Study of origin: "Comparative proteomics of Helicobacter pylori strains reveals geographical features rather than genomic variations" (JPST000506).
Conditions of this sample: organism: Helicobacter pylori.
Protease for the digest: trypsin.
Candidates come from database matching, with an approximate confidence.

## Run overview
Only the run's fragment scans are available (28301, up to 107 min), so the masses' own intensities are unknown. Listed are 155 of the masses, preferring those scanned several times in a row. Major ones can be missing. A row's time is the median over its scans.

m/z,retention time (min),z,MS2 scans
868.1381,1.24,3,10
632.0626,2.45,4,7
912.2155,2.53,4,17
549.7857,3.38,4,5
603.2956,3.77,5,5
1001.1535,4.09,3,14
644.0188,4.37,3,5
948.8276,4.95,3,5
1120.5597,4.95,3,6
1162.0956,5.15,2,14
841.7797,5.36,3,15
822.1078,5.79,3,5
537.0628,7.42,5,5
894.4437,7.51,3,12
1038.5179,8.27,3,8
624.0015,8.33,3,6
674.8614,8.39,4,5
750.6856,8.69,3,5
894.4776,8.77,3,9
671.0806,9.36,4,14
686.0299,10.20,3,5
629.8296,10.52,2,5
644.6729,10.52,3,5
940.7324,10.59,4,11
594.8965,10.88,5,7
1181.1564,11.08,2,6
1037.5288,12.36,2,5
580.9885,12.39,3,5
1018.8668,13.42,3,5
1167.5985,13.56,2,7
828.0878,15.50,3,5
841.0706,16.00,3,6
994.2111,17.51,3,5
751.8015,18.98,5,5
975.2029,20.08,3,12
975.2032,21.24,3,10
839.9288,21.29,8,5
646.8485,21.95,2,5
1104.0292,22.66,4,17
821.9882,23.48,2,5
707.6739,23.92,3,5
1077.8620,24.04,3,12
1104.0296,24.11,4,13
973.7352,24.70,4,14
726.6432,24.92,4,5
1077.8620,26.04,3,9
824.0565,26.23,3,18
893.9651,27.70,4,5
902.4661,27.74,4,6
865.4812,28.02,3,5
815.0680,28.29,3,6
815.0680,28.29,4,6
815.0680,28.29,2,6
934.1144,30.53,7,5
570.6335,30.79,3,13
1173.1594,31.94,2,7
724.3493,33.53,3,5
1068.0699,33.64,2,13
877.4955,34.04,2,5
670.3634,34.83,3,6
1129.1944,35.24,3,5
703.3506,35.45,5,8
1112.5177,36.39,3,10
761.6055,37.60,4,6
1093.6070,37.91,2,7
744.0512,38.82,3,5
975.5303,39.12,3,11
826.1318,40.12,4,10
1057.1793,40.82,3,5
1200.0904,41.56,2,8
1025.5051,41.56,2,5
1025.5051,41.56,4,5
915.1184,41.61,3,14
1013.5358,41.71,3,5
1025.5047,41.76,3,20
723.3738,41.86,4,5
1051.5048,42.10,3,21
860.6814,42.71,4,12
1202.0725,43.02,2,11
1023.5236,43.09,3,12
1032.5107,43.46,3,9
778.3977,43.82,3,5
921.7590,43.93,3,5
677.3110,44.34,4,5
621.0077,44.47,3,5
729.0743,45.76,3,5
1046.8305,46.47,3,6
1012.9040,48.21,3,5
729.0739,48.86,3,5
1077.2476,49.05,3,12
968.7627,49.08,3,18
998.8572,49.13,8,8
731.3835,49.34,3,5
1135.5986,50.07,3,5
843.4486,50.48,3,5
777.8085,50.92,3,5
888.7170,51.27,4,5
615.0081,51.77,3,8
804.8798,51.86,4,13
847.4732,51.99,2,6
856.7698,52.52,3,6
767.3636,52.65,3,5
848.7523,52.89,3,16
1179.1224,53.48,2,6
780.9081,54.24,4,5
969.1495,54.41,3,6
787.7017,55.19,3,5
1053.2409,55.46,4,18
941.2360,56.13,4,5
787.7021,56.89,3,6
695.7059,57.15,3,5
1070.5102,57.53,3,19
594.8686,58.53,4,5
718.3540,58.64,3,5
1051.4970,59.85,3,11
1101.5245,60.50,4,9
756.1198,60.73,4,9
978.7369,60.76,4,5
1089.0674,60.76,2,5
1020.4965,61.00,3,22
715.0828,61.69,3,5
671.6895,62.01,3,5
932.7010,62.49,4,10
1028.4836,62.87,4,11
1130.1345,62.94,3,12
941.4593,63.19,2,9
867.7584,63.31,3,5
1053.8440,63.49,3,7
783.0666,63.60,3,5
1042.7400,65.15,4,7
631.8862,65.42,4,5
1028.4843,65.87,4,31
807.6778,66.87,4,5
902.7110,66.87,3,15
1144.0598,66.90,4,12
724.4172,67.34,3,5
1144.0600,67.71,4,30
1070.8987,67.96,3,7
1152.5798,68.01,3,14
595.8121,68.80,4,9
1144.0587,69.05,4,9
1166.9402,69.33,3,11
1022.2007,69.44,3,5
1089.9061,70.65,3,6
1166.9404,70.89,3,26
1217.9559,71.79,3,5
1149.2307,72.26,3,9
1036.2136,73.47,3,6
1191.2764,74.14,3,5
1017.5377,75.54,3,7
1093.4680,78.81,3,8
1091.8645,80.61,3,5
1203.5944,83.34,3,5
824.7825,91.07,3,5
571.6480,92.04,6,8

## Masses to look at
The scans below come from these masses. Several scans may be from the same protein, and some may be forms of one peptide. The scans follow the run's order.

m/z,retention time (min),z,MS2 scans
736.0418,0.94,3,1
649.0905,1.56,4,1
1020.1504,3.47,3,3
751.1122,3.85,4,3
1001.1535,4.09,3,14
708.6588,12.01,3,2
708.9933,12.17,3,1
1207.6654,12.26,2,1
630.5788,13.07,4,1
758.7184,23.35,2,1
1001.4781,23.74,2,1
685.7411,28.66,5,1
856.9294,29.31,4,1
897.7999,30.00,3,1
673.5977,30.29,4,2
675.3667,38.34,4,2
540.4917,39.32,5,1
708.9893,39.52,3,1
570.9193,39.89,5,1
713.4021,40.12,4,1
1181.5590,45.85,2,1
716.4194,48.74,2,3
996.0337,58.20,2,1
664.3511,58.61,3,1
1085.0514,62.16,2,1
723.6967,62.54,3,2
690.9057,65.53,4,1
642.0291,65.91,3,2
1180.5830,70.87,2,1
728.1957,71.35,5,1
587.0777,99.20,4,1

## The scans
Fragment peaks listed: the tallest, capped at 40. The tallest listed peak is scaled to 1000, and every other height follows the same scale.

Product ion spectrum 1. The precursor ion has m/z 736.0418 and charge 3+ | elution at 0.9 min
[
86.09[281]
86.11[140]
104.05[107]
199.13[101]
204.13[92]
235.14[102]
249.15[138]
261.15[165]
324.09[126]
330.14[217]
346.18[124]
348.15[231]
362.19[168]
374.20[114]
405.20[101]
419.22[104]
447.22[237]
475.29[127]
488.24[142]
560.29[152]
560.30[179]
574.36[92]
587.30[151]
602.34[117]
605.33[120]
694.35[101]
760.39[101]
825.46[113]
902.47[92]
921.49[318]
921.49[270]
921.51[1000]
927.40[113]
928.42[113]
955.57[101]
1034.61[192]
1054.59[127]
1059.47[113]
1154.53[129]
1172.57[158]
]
Identified fragments: y2 +NK at 261.15 | y4 +LT at 475.29 | y5 +V at 574.36 | y8 +PSY at 921.51 | y9 +I at 1034.61 | b5 at 605.33 | b7 +YC[Carbamidomethyl] at 928.42 | b8 +M at 1059.47 | b9 +L at 1172.57 | b9-H2O at 1154.53 | M immonium at 104.05
Top candidate: IYQTVYC[Carbamidomethyl]MLIPSYVLTNK - strong, 90%

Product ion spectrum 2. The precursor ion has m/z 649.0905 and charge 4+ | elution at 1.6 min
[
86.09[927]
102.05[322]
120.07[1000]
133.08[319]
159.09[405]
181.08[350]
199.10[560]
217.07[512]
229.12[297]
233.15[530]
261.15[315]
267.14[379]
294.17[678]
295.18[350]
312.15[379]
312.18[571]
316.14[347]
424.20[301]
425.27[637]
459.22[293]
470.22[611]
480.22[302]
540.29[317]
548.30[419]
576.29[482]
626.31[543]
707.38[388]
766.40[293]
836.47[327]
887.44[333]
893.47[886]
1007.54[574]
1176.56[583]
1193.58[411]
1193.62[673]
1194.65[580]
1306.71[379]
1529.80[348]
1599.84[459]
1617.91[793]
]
Identified fragments: y5 at 626.31 | y7 +PL at 836.47 | y8 +G at 893.47 | y9 +N at 1007.54 | y10 +W at 1193.62 | y11 +L at 1306.71 | y14 +PTI at 1617.91 | b5 at 576.29 | y10-NH3 at 1176.56 | y14-H2O at 1599.84 | b4-H2O at 459.22 | b8-H2O at 887.44
Top candidate: LFSEVIESAPTILWNGPLGVH[Carbamidomethyl]EK - very weak, 15% or LFSEVIESAPTIIWNGPLGVH[Carbamidomethyl]EK - very weak, 15% or something unlisted - moderate, 70%

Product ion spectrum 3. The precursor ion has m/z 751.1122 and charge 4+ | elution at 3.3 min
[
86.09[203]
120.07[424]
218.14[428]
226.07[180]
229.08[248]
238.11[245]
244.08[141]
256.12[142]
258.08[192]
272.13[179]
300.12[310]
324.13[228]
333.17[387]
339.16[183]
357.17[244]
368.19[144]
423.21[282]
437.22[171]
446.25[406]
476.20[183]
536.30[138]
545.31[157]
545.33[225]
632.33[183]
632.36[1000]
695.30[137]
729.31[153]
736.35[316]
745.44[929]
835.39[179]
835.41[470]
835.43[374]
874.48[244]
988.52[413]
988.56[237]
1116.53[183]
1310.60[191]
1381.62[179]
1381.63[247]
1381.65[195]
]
Identified fragments: y3 +DAK at 333.17 | y4 +L at 446.25 | y5 +V at 545.33 | y6 +S at 632.36 | y7 +L at 745.44 | y8 +E at 874.48 | y9 +N at 988.52 | b7 at 736.35 | b8 +V at 835.43 | b12 at 1310.60 | b13 +A at 1381.65 | internal PC[Carbamidomethyl]FA at 476.20 | internal IWHV at 536.30
Top candidate: GGNAIWHVPC[Carbamidomethyl]FAAFPSATENELSVLDAK - strong, 90%

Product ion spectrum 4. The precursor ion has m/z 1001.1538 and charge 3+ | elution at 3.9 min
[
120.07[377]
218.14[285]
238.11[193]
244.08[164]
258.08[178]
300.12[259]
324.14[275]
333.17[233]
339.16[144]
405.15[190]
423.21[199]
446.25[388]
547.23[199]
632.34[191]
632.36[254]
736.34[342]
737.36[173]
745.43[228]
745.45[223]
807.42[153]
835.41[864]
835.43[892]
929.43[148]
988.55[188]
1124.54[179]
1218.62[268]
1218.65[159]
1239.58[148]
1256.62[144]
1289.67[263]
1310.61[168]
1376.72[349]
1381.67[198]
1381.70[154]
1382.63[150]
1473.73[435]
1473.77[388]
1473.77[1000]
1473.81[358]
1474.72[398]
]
Same neutral mass as scan 3, at another charge. Recurring here: scan 3's b7, b8, b12, y4, y6 and y7.
Identified fragments: y4 at 446.25 | y6 +SV at 632.36 | y7 +L at 745.45 | y11 at 1218.62 | y12 +A at 1289.67 | y14 +PS at 1473.73 | b7 at 736.34 | b8 +V at 835.43 | b11 +PC[Carbamidomethyl]F at 1239.58 | b12 +A at 1310.61 | y21-H2O^2 at 1124.54 | a8 at 807.42 | internal WHV at 423.21 | internal PC[Carbamidomethyl]FAA at 547.23
Top candidate: GGNAIWHVPC[Carbamidomethyl]FAAFPSATENELSVLDAK - strong, 90%

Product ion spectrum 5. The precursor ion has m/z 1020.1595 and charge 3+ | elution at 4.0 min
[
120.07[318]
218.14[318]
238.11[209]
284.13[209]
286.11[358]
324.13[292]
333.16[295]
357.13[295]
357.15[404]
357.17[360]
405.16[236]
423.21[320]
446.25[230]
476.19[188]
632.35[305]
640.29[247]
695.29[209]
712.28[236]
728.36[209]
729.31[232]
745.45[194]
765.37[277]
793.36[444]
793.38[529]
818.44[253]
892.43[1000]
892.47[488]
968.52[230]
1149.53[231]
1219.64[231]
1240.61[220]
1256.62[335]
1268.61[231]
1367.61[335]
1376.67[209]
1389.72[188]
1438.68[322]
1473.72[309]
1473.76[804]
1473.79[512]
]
Identified fragments: y7 at 745.45 | y13 at 1376.67 | y14 +P at 1473.76 | b4 at 357.15 | b7 +IWH at 793.38 | b8 +V at 892.43 | b10 +PC[Carbamidomethyl] at 1149.53 | b12 +FA at 1367.61 | b13 +A at 1438.68 | y14-H2O^2 at 728.36 | b11-NH3^2 at 640.29
Top candidate: [Carbamidomethyl]-GGNAIWHVPC[Carbamidomethyl]FAAFPSATENELSVLDAK - weak, 40% or something unlisted - weak, 60%

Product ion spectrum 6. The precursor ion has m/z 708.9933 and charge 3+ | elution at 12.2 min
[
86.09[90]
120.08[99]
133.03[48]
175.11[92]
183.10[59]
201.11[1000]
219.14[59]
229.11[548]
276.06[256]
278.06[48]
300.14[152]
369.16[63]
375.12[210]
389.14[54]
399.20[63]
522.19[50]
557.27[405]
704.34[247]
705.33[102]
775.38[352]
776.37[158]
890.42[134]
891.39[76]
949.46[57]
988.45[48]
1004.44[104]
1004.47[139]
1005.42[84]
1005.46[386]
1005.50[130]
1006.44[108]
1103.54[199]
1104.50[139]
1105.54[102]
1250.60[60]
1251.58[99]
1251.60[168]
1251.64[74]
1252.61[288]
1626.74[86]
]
Identified fragments: y3 +SHR at 399.20 | y5 +GT at 557.27 | y6 +F at 704.34 | y7 +A at 775.38 | y8 +D at 890.42 | y9 +N at 1004.44 | y10 +V at 1103.54 | y11 +F at 1250.60 | L/I immonium at 86.09 | y11 isotope at 1251.60
Top candidate: DLASLC[Carbamidomethyl]DVFVNDAFGTSHR as its M+1 isotope - moderate, 70% or DLASLC[Carbamidomethyl]DVFVN[Deamidated]DAFGTSHR - very weak, 15% or something unlisted - very weak, 15%

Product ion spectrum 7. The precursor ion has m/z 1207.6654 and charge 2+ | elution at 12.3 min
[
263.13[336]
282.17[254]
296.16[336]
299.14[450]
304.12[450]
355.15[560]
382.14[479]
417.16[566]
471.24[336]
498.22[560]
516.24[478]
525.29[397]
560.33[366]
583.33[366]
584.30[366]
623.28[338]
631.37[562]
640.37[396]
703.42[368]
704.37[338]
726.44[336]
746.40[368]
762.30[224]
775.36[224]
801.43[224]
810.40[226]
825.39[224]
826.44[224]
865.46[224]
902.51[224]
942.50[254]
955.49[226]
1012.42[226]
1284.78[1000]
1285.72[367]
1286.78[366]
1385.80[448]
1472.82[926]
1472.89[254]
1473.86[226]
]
Identified fragments: y5 at 560.33 | y6 +A at 631.37 | y13 at 1284.78 | y14 +T at 1385.80 | y15 +S at 1472.82 | b6 at 516.24 | b10 at 942.50
Top candidate: SSGQGVIEALSTPLATSLAASNLVK - strong, 90%

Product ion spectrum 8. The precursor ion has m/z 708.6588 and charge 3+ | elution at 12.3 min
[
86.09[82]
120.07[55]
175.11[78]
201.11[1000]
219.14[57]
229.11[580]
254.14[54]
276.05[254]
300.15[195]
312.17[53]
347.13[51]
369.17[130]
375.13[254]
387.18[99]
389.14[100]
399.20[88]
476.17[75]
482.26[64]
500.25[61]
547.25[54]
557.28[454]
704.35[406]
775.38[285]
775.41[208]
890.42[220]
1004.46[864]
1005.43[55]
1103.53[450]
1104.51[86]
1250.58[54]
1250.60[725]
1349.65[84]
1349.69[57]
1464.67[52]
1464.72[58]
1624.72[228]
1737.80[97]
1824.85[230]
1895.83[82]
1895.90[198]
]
Identified fragments: y3 +SHR at 399.20 | y4 +T at 500.25 | y5 +G at 557.28 | y6 +F at 704.35 | y7 +A at 775.38 | y8 +D at 890.42 | y9 +N at 1004.46 | y10 +V at 1103.53 | y11 +F at 1250.58 | y12 +V at 1349.65 | y13 +D at 1464.67 | y15 +LC[Carbamidomethyl] at 1737.80 | y16 +S at 1824.85 | y17 +A at 1895.90 | b15 at 1624.72 | b4-H2O at 369.17 | b5-H2O at 482.26
Top candidate: DLASLC[Carbamidomethyl]DVFVNDAFGTSHR - very strong, 99%

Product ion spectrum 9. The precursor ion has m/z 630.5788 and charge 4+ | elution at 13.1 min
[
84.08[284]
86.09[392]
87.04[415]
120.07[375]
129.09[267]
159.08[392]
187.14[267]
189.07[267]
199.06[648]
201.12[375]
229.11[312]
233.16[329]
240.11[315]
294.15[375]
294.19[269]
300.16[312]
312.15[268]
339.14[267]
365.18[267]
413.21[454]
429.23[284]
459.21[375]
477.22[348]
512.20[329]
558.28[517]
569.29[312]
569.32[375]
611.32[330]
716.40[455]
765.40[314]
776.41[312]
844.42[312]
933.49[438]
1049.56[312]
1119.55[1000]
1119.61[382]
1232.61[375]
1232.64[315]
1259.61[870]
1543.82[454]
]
Identified fragments: y3 +HEK at 413.21 | y10 at 1119.55 | y11 +L at 1232.64 | y14 +PTI at 1543.82 | a2 at 233.16
Top candidate: LFSEVIESAPTILWN[Ammonia-loss]GPLGVHEK - very weak, 20% or LFSEVIESAPTIIWN[Ammonia-loss]GPLGVHEK - very weak, 20% or something unlisted - weak, 60%

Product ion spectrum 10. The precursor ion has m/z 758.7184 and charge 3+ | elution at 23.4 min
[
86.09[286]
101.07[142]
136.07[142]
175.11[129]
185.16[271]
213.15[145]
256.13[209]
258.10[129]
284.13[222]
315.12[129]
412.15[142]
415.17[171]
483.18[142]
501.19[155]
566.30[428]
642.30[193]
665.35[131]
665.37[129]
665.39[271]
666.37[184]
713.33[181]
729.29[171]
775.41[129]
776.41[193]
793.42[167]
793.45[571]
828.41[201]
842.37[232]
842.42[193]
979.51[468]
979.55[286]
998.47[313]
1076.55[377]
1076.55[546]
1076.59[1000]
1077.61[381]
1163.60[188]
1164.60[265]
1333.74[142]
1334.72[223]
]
Identified fragments: y4 at 566.30 | y5 +V at 665.37 | y6 +Q at 793.45 | y7 +W at 979.51 | y8 +P at 1076.59 | y9 +S at 1163.60 | b2 +IV at 213.15 | b6 at 642.30 | b7 +A at 713.33 | b8 +E at 842.37 | b10 +VG at 998.47 | y6-NH3 at 776.41 | y9 isotope at 1164.60
Top candidate: IVEGQDAEVGLSPWQVMLFR - strong, 90%

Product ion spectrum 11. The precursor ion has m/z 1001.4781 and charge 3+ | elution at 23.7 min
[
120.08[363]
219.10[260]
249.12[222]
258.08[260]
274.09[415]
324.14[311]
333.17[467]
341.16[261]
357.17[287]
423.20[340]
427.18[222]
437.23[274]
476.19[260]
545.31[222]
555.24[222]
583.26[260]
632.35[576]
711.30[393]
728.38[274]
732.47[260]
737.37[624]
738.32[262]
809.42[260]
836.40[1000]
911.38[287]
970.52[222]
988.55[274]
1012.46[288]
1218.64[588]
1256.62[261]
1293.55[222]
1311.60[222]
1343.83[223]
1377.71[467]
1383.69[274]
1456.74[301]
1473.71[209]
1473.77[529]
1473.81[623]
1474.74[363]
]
Identified fragments: y3 +DAK at 333.17 | y11 at 1218.64 | y14 +PSA at 1473.77 | y14^2 at 737.37 | b8 at 836.40 | b12 at 1311.60 | y9-H2O at 970.52 | y14-NH3 at 1456.74 | y14-H2O^2 at 728.38 | b6-NH3 at 583.26 | internal IWH at 437.23 | internal PC[Carbamidomethyl]FA at 476.19
Top candidate: GGN[Deamidated]AIWHVPC[Carbamidomethyl]FAAFPSATENELSVLDAK - very weak, 30% or something unlisted - moderate, 70%

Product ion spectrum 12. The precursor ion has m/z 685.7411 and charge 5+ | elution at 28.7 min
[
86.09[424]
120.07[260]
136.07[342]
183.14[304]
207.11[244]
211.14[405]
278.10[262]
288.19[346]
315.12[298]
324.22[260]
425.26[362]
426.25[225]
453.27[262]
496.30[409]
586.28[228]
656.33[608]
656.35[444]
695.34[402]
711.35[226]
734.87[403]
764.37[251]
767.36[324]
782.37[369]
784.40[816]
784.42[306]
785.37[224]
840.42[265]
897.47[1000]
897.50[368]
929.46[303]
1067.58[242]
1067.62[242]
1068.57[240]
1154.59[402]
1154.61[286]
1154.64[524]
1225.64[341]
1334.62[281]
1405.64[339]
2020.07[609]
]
Identified fragments: y3 +HLR at 425.26 | y4 +A at 496.30 | y5 +C[Carbamidomethyl] at 656.33 | y6 +Q at 784.40 | y7 +L at 897.47 | y9 +GL at 1067.58 | y10 +S at 1154.61 | y11 +A at 1225.64 | y13^2 +NE at 734.87 | y18 at 2020.07 | b6 at 695.34 | b7 +S at 782.37 | b8 +F at 929.46 | b10^2 +QN at 586.28 | b11 +Y at 1334.62 | b12 +A at 1405.64 | y6-NH3 at 767.36 | y15-NH3^2 at 840.42 | b7-H2O at 764.37 | internal PLLE at 453.27 | internal PHFLES at 711.35
Top candidate: APHFLESFQNYAPLLEVNEASGLLQC[Carbamidomethyl]AHLR - very strong, 99%

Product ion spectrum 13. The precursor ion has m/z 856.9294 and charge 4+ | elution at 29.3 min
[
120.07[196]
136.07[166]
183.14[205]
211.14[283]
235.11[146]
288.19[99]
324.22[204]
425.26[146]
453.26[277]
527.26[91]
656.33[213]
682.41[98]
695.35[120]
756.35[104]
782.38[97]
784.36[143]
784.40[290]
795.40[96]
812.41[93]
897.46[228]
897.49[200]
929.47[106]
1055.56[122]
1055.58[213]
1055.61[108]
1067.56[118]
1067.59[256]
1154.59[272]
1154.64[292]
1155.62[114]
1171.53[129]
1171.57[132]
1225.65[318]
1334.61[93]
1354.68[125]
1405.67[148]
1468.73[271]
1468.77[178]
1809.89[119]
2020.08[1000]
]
Same neutral mass as scan 12, in a different charge state. Recurring here: scan 12's y3, y5, y6, y7, y9, y10, y11 and y18.
Identified fragments: y3 +HLR at 425.26 | y5 +C[Carbamidomethyl]A at 656.33 | y6 +Q at 784.40 | y7 +L at 897.46 | y9 +GL at 1067.56 | y10 +S at 1154.59 | y11 +A at 1225.65 | y12 +E at 1354.68 | y13 +N at 1468.73 | y18 at 2020.08 | b6 at 695.35 | b7 +S at 782.38 | b10 +FQN at 1171.57 | b11 +Y at 1334.61 | b12 +A at 1405.67 | b16^2 at 929.47 | internal SF at 235.11 | internal HFLE at 527.26
Top candidate: APHFLESFQNYAPLLEVNEASGLLQC[Carbamidomethyl]AHLR - very strong, 99%

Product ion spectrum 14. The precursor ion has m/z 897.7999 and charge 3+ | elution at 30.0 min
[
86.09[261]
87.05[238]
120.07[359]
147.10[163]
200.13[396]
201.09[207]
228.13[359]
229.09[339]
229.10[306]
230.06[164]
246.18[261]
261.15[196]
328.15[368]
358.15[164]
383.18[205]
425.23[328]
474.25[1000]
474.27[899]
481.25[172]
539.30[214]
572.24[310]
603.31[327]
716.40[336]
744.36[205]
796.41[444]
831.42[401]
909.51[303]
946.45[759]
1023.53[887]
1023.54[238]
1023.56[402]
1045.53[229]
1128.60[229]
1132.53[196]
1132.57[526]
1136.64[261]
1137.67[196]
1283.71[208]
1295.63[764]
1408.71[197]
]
Identified fragments: y2 +VK at 246.18 | y4 +PM at 474.27 | y5 +E at 603.31 | y6 +L at 716.40 | y7 +D at 831.42 | y8 +D at 946.45 | y9 +V at 1045.53 | y10 +S at 1132.57 | y11 +Y at 1295.63 | y12 +L at 1408.71 | b8 at 909.51 | b9 +N at 1023.54 | b10 +I at 1136.64 | b11 +F at 1283.71 | internal PM at 229.10 | internal EPM at 358.15
Top candidate: NIEKPVLDNIFLYSVDDLEPMVK - very strong, 98%

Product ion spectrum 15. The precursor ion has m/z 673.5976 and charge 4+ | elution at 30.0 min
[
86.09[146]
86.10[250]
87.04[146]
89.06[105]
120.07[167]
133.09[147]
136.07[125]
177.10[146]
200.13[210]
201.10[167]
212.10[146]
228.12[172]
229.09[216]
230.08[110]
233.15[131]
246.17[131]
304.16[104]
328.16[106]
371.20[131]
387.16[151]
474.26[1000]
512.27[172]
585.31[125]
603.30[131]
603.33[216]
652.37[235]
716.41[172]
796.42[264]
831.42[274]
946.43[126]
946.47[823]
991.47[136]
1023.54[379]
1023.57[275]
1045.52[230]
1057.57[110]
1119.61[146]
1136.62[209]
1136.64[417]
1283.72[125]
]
The same neutral mass as scan 14, at another charge and at about the same time. Shared peaks include that scan's b9, b10, b11, y4, y6, y7, y8 and y9.
Identified fragments: y4 at 474.26 | y5 +E at 603.33 | y6 +L at 716.41 | y7 +D at 831.42 | y8 +D at 946.47 | y9 +V at 1045.52 | b9 at 1023.54 | b9^2 at 512.27 | b10 +I at 1136.62 | b11 +F at 1283.72 | y5-H2O at 585.31 | b10-NH3 at 1119.61 | internal PVLDNI at 652.37 | L/I immonium at 86.10
Top candidate: NIEKPVLDNIFLYSVDDLEPMVK - strong, 90%

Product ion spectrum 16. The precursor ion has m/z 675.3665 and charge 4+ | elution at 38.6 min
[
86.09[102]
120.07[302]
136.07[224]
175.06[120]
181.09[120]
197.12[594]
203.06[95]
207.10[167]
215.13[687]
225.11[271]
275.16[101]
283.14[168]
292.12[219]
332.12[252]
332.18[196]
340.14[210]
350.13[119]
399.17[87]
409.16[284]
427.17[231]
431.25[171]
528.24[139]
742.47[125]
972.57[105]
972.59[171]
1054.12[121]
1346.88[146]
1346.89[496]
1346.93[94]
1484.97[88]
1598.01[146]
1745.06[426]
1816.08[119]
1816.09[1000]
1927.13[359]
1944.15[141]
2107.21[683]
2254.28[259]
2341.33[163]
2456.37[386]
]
Identified fragments: y13 at 1346.89 | y14^2 +H at 742.47 | y15 +N at 1598.01 | y16 +F at 1745.06 | y17 +A at 1816.09 | y18 +Q at 1944.15 | y18^2 at 972.57 | y19 +Y at 2107.21 | y19^2 at 1054.12 | y20 +F at 2254.28 | y21 +S at 2341.33 | y22 +D at 2456.37 | y18-NH3 at 1927.13 | b4-H2O at 427.17 | internal FNH at 399.17
Top candidate: EIDSFYQAFNHPLRPLLLIVGGAK - strong, 90%

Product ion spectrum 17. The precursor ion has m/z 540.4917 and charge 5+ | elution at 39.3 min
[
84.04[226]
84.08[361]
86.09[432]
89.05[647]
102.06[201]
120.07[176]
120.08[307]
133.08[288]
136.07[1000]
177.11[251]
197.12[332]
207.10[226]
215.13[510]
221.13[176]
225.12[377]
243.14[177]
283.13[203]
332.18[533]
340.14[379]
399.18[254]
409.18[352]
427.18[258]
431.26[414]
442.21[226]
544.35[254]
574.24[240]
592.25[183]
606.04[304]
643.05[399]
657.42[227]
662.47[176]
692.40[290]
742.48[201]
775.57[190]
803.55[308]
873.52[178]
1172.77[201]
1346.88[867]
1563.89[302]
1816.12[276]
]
The same neutral mass as scan 16, in a different charge state. Shared peaks include that scan's y13, y14^2 and y17.
Identified fragments: y5 at 431.26 | y6 +I at 544.35 | y7 +L at 657.42 | y13 at 1346.88 | y14^2 +H at 742.48 | y17 +AFN at 1816.12 | y17^3 at 606.04 | b5 at 592.25 | b4-H2O at 427.18 | b5-H2O at 574.24
Top candidate: EIDSFYQAFNHPLRPLLLIVGGAK - strong, 90%

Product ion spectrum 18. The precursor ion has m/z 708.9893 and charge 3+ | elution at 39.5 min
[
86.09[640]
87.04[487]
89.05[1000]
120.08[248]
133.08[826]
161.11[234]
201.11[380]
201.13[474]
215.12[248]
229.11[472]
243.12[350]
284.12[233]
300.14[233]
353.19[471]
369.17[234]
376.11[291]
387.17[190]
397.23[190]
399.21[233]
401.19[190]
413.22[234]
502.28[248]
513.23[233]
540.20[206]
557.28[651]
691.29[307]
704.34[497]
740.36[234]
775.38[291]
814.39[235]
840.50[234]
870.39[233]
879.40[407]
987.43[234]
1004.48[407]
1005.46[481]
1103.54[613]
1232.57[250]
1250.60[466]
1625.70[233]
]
Identified fragments: y3 +SHR at 399.21 | y5 +GT at 557.28 | y6 +F at 704.34 | y7 +A at 775.38 | y10 +VND at 1103.54 | y11 +F at 1250.60 | y9-NH3 at 987.43 | y11-H2O at 1232.57 | L/I immonium at 86.09
Top candidate: DLASLC[Carbamidomethyl]DVFVNDAFGTSHR as its M+1 isotope - moderate, 65% or DLASLC[Carbamidomethyl]DVFVN[Deamidated]DAFGTSHR - very weak, 10% or something unlisted - very weak, 25%

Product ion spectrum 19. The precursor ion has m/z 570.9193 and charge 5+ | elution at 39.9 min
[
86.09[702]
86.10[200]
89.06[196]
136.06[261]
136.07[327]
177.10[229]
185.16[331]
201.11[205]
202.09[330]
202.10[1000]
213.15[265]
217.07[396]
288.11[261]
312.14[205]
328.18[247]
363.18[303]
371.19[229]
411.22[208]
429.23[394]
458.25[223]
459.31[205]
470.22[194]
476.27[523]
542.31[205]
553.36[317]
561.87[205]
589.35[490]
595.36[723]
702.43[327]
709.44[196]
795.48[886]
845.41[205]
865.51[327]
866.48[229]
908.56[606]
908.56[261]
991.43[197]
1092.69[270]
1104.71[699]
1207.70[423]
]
Identified fragments: y5 at 595.36 | y7 +SL at 795.48 | y8 +L at 908.56 | y10 +AL at 1092.69 | y11 +D at 1207.70 | b3 +VLD at 328.18 | b4 +T at 429.23 | b5 +I at 542.31 | y13-H2O^2 at 702.43 | b4-H2O at 411.22
Top candidate: VLDTIYQNKPAVSITDALLSLHALVR - strong, 90%

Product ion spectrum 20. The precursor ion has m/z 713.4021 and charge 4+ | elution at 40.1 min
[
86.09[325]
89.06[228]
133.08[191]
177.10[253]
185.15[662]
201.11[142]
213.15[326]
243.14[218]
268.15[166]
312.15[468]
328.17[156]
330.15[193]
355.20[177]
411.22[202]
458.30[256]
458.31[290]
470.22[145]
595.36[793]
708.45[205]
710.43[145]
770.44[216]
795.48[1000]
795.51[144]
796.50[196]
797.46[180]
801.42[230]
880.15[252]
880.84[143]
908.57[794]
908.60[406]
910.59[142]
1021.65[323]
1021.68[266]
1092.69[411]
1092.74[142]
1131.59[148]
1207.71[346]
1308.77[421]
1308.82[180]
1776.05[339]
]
The same neutral mass as scan 19, in a different charge state and at about the same time. Recurring here: scan 19's y5, y7, y8, y10 and y11.
Identified fragments: y4 at 458.31 | y5 +H at 595.36 | y6 +L at 708.45 | y7 +S at 795.48 | y8 +L at 908.57 | y9 +L at 1021.65 | y10 +A at 1092.69 | y11 +D at 1207.71 | y12 +T at 1308.77 | y17 at 1776.05 | y21^3 at 770.44 | y24^3 +DTI at 880.15 | internal PAVS at 355.20
Top candidate: VLDTIYQNKPAVSITDALLSLHALVR - strong, 90%

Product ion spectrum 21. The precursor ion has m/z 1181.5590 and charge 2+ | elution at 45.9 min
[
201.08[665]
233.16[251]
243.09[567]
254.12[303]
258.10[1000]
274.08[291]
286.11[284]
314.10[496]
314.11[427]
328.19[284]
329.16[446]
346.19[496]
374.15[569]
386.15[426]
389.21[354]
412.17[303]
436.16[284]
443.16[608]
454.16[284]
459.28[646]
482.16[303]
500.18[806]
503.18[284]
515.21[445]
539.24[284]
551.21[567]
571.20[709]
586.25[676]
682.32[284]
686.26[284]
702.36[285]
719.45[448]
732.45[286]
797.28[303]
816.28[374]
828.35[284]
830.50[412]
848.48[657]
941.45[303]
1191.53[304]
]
Identified fragments: y4 at 459.28 | y6 +LF at 719.45 | y7 +E at 848.48 | b3 +C[Pyro-carbamidomethyl]VA at 314.11 | b4 +E at 443.16 | b5 +G at 500.18 | b8 +ANM at 816.28 | b5-H2O at 482.16
Top candidate: C[Pyro-carbamidomethyl]VAEGANMPSSNEAIELFLQAK - weak, 40% or something unlisted - weak, 60%

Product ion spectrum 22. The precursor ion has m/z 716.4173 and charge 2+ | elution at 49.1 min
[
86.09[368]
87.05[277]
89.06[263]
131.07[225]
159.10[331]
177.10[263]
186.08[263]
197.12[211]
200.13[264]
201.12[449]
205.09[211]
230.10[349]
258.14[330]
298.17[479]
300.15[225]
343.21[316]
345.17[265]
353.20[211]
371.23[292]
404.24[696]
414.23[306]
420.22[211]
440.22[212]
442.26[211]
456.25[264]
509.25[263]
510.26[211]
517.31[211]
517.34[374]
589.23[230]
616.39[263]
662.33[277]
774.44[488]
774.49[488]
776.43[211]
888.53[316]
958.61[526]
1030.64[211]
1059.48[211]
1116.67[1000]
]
Identified fragments: none made
Top candidate: no reliable match

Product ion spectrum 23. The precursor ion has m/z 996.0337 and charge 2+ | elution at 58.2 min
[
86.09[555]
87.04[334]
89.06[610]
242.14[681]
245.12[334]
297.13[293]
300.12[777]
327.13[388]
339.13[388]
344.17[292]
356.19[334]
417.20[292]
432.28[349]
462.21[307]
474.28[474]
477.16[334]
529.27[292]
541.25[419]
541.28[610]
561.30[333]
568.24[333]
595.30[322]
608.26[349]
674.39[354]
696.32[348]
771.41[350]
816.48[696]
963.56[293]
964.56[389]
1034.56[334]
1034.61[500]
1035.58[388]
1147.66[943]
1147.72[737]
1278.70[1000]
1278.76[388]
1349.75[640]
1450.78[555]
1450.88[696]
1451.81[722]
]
Identified fragments: y4 at 432.28 | y8 at 816.48 | y9 +F at 963.56 | y11 +LA at 1147.66 | y12 +M at 1278.70 | y13 +A at 1349.75 | y14 +T at 1450.78 | b3 +LQN at 356.19 | b5 +NA at 541.28 | b7-NH3 at 696.32 | L/I immonium at 86.09
Top candidate: LQNNATAMLAFAALESVVK - strong, 90%

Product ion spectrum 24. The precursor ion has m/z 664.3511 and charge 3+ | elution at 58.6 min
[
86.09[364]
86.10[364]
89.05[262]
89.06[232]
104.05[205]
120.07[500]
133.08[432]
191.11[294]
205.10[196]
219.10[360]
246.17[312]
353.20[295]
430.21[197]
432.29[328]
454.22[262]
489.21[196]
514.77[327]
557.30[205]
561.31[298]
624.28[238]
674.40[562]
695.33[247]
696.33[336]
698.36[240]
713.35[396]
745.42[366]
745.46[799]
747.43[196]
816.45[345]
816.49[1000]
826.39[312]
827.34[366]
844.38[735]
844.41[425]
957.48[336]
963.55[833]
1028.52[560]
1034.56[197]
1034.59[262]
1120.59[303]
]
Identified fragments: y4 at 432.29 | y6 +LE at 674.40 | y7 +A at 745.46 | y8 +A at 816.49 | y9 +F at 963.55 | y10 +A at 1034.59 | b7 at 713.35 | b8 +M at 844.41 | b9 +L at 957.48 | b10 +A at 1028.52 | b7-H2O at 695.33 | b7-NH3 at 696.33 | b8-H2O at 826.39 | L/I immonium at 86.10
Top candidate: LQNNATAMLAFAALESVVK - strong, 90%

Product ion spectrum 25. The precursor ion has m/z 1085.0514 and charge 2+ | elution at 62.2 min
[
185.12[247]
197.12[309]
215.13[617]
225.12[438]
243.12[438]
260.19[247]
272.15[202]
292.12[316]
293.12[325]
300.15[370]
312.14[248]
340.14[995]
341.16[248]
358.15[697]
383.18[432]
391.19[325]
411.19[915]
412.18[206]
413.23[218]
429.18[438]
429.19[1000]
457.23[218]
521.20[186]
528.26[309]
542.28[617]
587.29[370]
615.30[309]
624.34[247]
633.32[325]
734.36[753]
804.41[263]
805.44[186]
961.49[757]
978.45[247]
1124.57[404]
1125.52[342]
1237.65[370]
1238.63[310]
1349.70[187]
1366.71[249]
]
Identified fragments: y6 at 734.36 | y8 +NL at 961.49 | y9 +Y at 1124.57 | y10 +L at 1237.65 | b3 +EID at 358.15 | b4 +A at 429.19 | b5 +L at 542.28 | b7 +VY at 804.41 | y5-H2O at 615.30 | b4-H2O at 411.19
Top candidate: EIDALVYQLYNLTDEEIK - weak, 60% or EIDALVYQIYNLTDEEIK - very weak, 30%

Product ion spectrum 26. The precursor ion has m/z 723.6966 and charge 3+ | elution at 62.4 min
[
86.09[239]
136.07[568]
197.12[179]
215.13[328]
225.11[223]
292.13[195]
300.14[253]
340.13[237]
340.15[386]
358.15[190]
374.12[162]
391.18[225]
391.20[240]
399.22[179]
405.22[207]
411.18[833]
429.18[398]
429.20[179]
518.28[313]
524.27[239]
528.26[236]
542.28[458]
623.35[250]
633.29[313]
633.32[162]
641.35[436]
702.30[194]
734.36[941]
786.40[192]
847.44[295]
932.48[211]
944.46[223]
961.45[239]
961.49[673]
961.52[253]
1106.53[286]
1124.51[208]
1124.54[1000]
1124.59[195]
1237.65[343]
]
Identified fragments: y4 at 518.28 | y5 +D at 633.32 | y6 +T at 734.36 | y7 +L at 847.44 | y8 +N at 961.49 | y9 +Y at 1124.54 | y10 +L at 1237.65 | b3 +EID at 358.15 | b4 +A at 429.20 | b5 +L at 542.28 | b6 +V at 641.35 | b8 +YQ at 932.48 | y8-NH3 at 944.46 | y9-H2O at 1106.53 | b3-H2O at 340.15 | b5-H2O at 524.27 | b6-H2O at 623.35 | b7-H2O at 786.40 | internal DEE at 374.12 | internal VYQ at 391.20 | internal DALV at 399.22 | internal YQL at 405.22
Top candidate: EIDALVYQLYNLTDEEIK - moderate, 65% or EIDALVYQIYNLTDEEIK - very weak, 35%

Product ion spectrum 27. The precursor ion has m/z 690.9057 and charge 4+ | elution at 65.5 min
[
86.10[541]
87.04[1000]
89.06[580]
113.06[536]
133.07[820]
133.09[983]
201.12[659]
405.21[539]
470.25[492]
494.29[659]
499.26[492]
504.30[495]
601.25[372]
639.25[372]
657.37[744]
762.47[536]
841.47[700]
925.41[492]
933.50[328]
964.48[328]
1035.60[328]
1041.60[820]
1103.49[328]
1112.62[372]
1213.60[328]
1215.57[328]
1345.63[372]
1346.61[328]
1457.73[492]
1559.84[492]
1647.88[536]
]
Identified fragments: none made
Top candidate: unassigned

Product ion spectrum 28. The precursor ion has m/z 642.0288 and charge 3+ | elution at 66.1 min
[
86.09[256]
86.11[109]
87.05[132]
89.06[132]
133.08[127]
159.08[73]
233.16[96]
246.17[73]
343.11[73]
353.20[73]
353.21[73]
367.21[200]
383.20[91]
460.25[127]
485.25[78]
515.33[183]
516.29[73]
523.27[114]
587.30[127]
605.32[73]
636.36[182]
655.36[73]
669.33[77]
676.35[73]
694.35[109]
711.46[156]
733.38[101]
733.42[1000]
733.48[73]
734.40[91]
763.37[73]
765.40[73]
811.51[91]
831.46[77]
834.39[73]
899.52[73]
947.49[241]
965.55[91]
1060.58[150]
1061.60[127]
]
Identified fragments: y6 at 636.36 | y7 +P at 733.42 | y7^2 at 367.21 | b6 at 694.35 | b7 +A at 765.40 | b6-H2O at 676.35 | b9-H2O at 947.49 | b10-H2O at 1060.58 | a2 at 233.16
Top candidate: LFGTQFALSLIPLGGYVK - weak, 60% or something unlisted - weak, 40%

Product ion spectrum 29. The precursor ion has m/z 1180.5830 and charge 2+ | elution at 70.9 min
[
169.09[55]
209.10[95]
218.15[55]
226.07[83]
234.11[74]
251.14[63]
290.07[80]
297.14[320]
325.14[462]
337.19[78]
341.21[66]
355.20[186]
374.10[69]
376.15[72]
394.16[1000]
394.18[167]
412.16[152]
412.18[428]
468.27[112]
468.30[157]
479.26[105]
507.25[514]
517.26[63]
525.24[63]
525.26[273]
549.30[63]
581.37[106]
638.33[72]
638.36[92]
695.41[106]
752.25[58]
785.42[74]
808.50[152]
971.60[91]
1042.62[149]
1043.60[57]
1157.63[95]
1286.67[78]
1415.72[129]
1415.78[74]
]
Identified fragments: y2 +AK at 218.15 | y3 +H at 355.20 | y4 +L at 468.30 | y5 +I at 581.37 | y6 +N at 695.41 | y7 +L at 808.50 | y9 +AY at 1042.62 | y10 +D at 1157.63 | y11 +E at 1286.67 | y12 +E at 1415.72 | b5 at 412.18 | b6 +L at 525.26 | b7 +I at 638.36 | b8 +F at 785.42 | b6-H2O at 507.25
Top candidate: AN[Ammonia-loss]GVSLIFC[Carbamidomethyl]EEDAYLNILHAK - moderate, 70% or something unlisted - very weak, 30%

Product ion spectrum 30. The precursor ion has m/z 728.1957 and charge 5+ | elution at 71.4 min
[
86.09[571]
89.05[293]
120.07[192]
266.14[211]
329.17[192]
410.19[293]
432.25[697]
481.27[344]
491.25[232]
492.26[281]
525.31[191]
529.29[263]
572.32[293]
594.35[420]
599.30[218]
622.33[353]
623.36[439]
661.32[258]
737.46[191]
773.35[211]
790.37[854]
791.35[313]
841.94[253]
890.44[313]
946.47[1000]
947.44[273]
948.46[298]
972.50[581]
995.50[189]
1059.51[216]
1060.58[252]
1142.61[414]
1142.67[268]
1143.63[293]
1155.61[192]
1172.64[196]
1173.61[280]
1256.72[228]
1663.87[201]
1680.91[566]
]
Identified fragments: none made
Top candidate: no peptide assigned

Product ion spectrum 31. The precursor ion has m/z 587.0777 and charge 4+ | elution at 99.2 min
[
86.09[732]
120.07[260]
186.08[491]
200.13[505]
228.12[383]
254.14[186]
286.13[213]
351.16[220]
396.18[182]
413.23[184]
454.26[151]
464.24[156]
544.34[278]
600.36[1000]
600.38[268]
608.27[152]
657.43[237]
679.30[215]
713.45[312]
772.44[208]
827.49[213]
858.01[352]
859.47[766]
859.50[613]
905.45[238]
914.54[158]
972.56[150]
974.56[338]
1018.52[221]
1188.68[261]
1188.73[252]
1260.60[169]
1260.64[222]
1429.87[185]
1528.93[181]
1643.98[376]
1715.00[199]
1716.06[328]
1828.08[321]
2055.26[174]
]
Identified fragments: y5 at 544.34 | y6 +L at 657.43 | y8 +SD at 859.50 | y9 +I at 972.56 | b7 at 905.45 | b8 +L at 1018.52 | b10 +LE at 1260.64
Top candidate: IKEEYQNLLELISDLNGILK - strong, 90%

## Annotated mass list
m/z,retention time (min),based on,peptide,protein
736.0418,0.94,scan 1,IYQTVYC[Carbamidomethyl]MLIPSYVLTNK,cagW
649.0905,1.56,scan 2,LFSEVIESAPTILWNGPLGVH[Carbamidomethyl]EK (only a guess),"pgk, if the peptide is right"
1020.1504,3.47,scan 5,[Carbamidomethyl]-GGNAIWHVPC[Carbamidomethyl]FAAFPSATENELSVLDAK (only a guess),"gdhA, if the peptide is right"
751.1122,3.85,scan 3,GGNAIWHVPC[Carbamidomethyl]FAAFPSATENELSVLDAK,gdhA
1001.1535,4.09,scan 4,GGNAIWHVPC[Carbamidomethyl]FAAFPSATENELSVLDAK,gdhA
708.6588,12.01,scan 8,DLASLC[Carbamidomethyl]DVFVNDAFGTSHR,pgk
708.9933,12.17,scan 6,DLASLC[Carbamidomethyl]DVFVNDAFGTSHR as its M+1 isotope (uncertain),pgk
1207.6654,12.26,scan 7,SSGQGVIEALSTPLATSLAASNLVK,cagW
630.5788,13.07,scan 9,LFSEVIESAPTILWN[Ammonia-loss]GPLGVHEK (only a guess),"pgk, if the peptide is right"
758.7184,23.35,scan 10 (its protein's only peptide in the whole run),IVEGQDAEVGLSPWQVMLFR,"F2 of Bos taurus, a contaminant (rests on one peptide)"
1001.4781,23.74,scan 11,GGN[Deamidated]AIWHVPC[Carbamidomethyl]FAAFPSATENELSVLDAK (only a guess),"gdhA, if the peptide is right"
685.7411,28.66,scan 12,APHFLESFQNYAPLLEVNEASGLLQC[Carbamidomethyl]AHLR,DUF5644 domain-containing protein (A0A7K1NYY0)
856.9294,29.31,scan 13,APHFLESFQNYAPLLEVNEASGLLQC[Carbamidomethyl]AHLR,DUF5644 domain-containing protein (A0A7K1NYY0)
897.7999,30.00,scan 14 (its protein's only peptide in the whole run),NIEKPVLDNIFLYSVDDLEPMVK,hemA (rests on one peptide)
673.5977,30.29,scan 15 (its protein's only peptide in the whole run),NIEKPVLDNIFLYSVDDLEPMVK,hemA (rests on one peptide)
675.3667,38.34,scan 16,EIDSFYQAFNHPLRPLLLIVGGAK,pgk
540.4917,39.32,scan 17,EIDSFYQAFNHPLRPLLLIVGGAK,pgk
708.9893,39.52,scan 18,DLASLC[Carbamidomethyl]DVFVNDAFGTSHR as its M+1 isotope (uncertain),"pgk, if the peptide is right"
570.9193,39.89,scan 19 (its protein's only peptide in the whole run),VLDTIYQNKPAVSITDALLSLHALVR,Permease (A0ABD6QY21) (rests on one peptide)
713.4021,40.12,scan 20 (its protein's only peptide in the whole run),VLDTIYQNKPAVSITDALLSLHALVR,Permease (A0ABD6QY21) (rests on one peptide)
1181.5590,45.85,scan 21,C[Pyro-carbamidomethyl]VAEGANMPSSNEAIELFLQAK (only a guess),"gdhA, if the peptide is right"
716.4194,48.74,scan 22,not assigned,-
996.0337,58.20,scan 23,LQNNATAMLAFAALESVVK,cagW
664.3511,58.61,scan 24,LQNNATAMLAFAALESVVK,cagW
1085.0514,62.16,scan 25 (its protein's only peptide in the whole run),EIDALVYQLYNLTDEEIK (I or L uncertain),site-specific DNA-methyltransferase (adenine-specific) (A0ABD7CEN4) (rests on one peptide)
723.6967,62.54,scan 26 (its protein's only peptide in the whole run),EIDALVYQLYNLTDEEIK (I or L uncertain),site-specific DNA-methyltransferase (adenine-specific) (A0ABD7CEN4) (rests on one peptide)
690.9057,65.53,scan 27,not assigned,-
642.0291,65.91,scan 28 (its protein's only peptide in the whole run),LFGTQFALSLIPLGGYVK (uncertain),"HP_0258 (or a close relative), if the peptide is right (rests on one peptide)"
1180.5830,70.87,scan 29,AN[Ammonia-loss]GVSLIFC[Carbamidomethyl]EEDAYLNILHAK (uncertain),"DUF5644 domain-containing protein (A0A7K1NYY0), if the peptide is right"
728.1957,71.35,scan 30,not assigned,-
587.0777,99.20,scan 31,IKEEYQNLLELISDLNGILK,gyrA

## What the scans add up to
- Scans 1, 7, 23 and 24: 3 peptides of Cag pathogenicity island translocation protein CagW (cagW, A0A7K1P0L2). These scans cover residues 36-53, 73-97 and 205-223 of its 535 residues.
- Scans 6, 8, 16 and 17: 2 peptides of Phosphoglycerate kinase (pgk, Q9ZJP1). These scans cover residues 140-158 and 182-205 of its 402 residues. Scans 2, 9 and 18 may belong here too.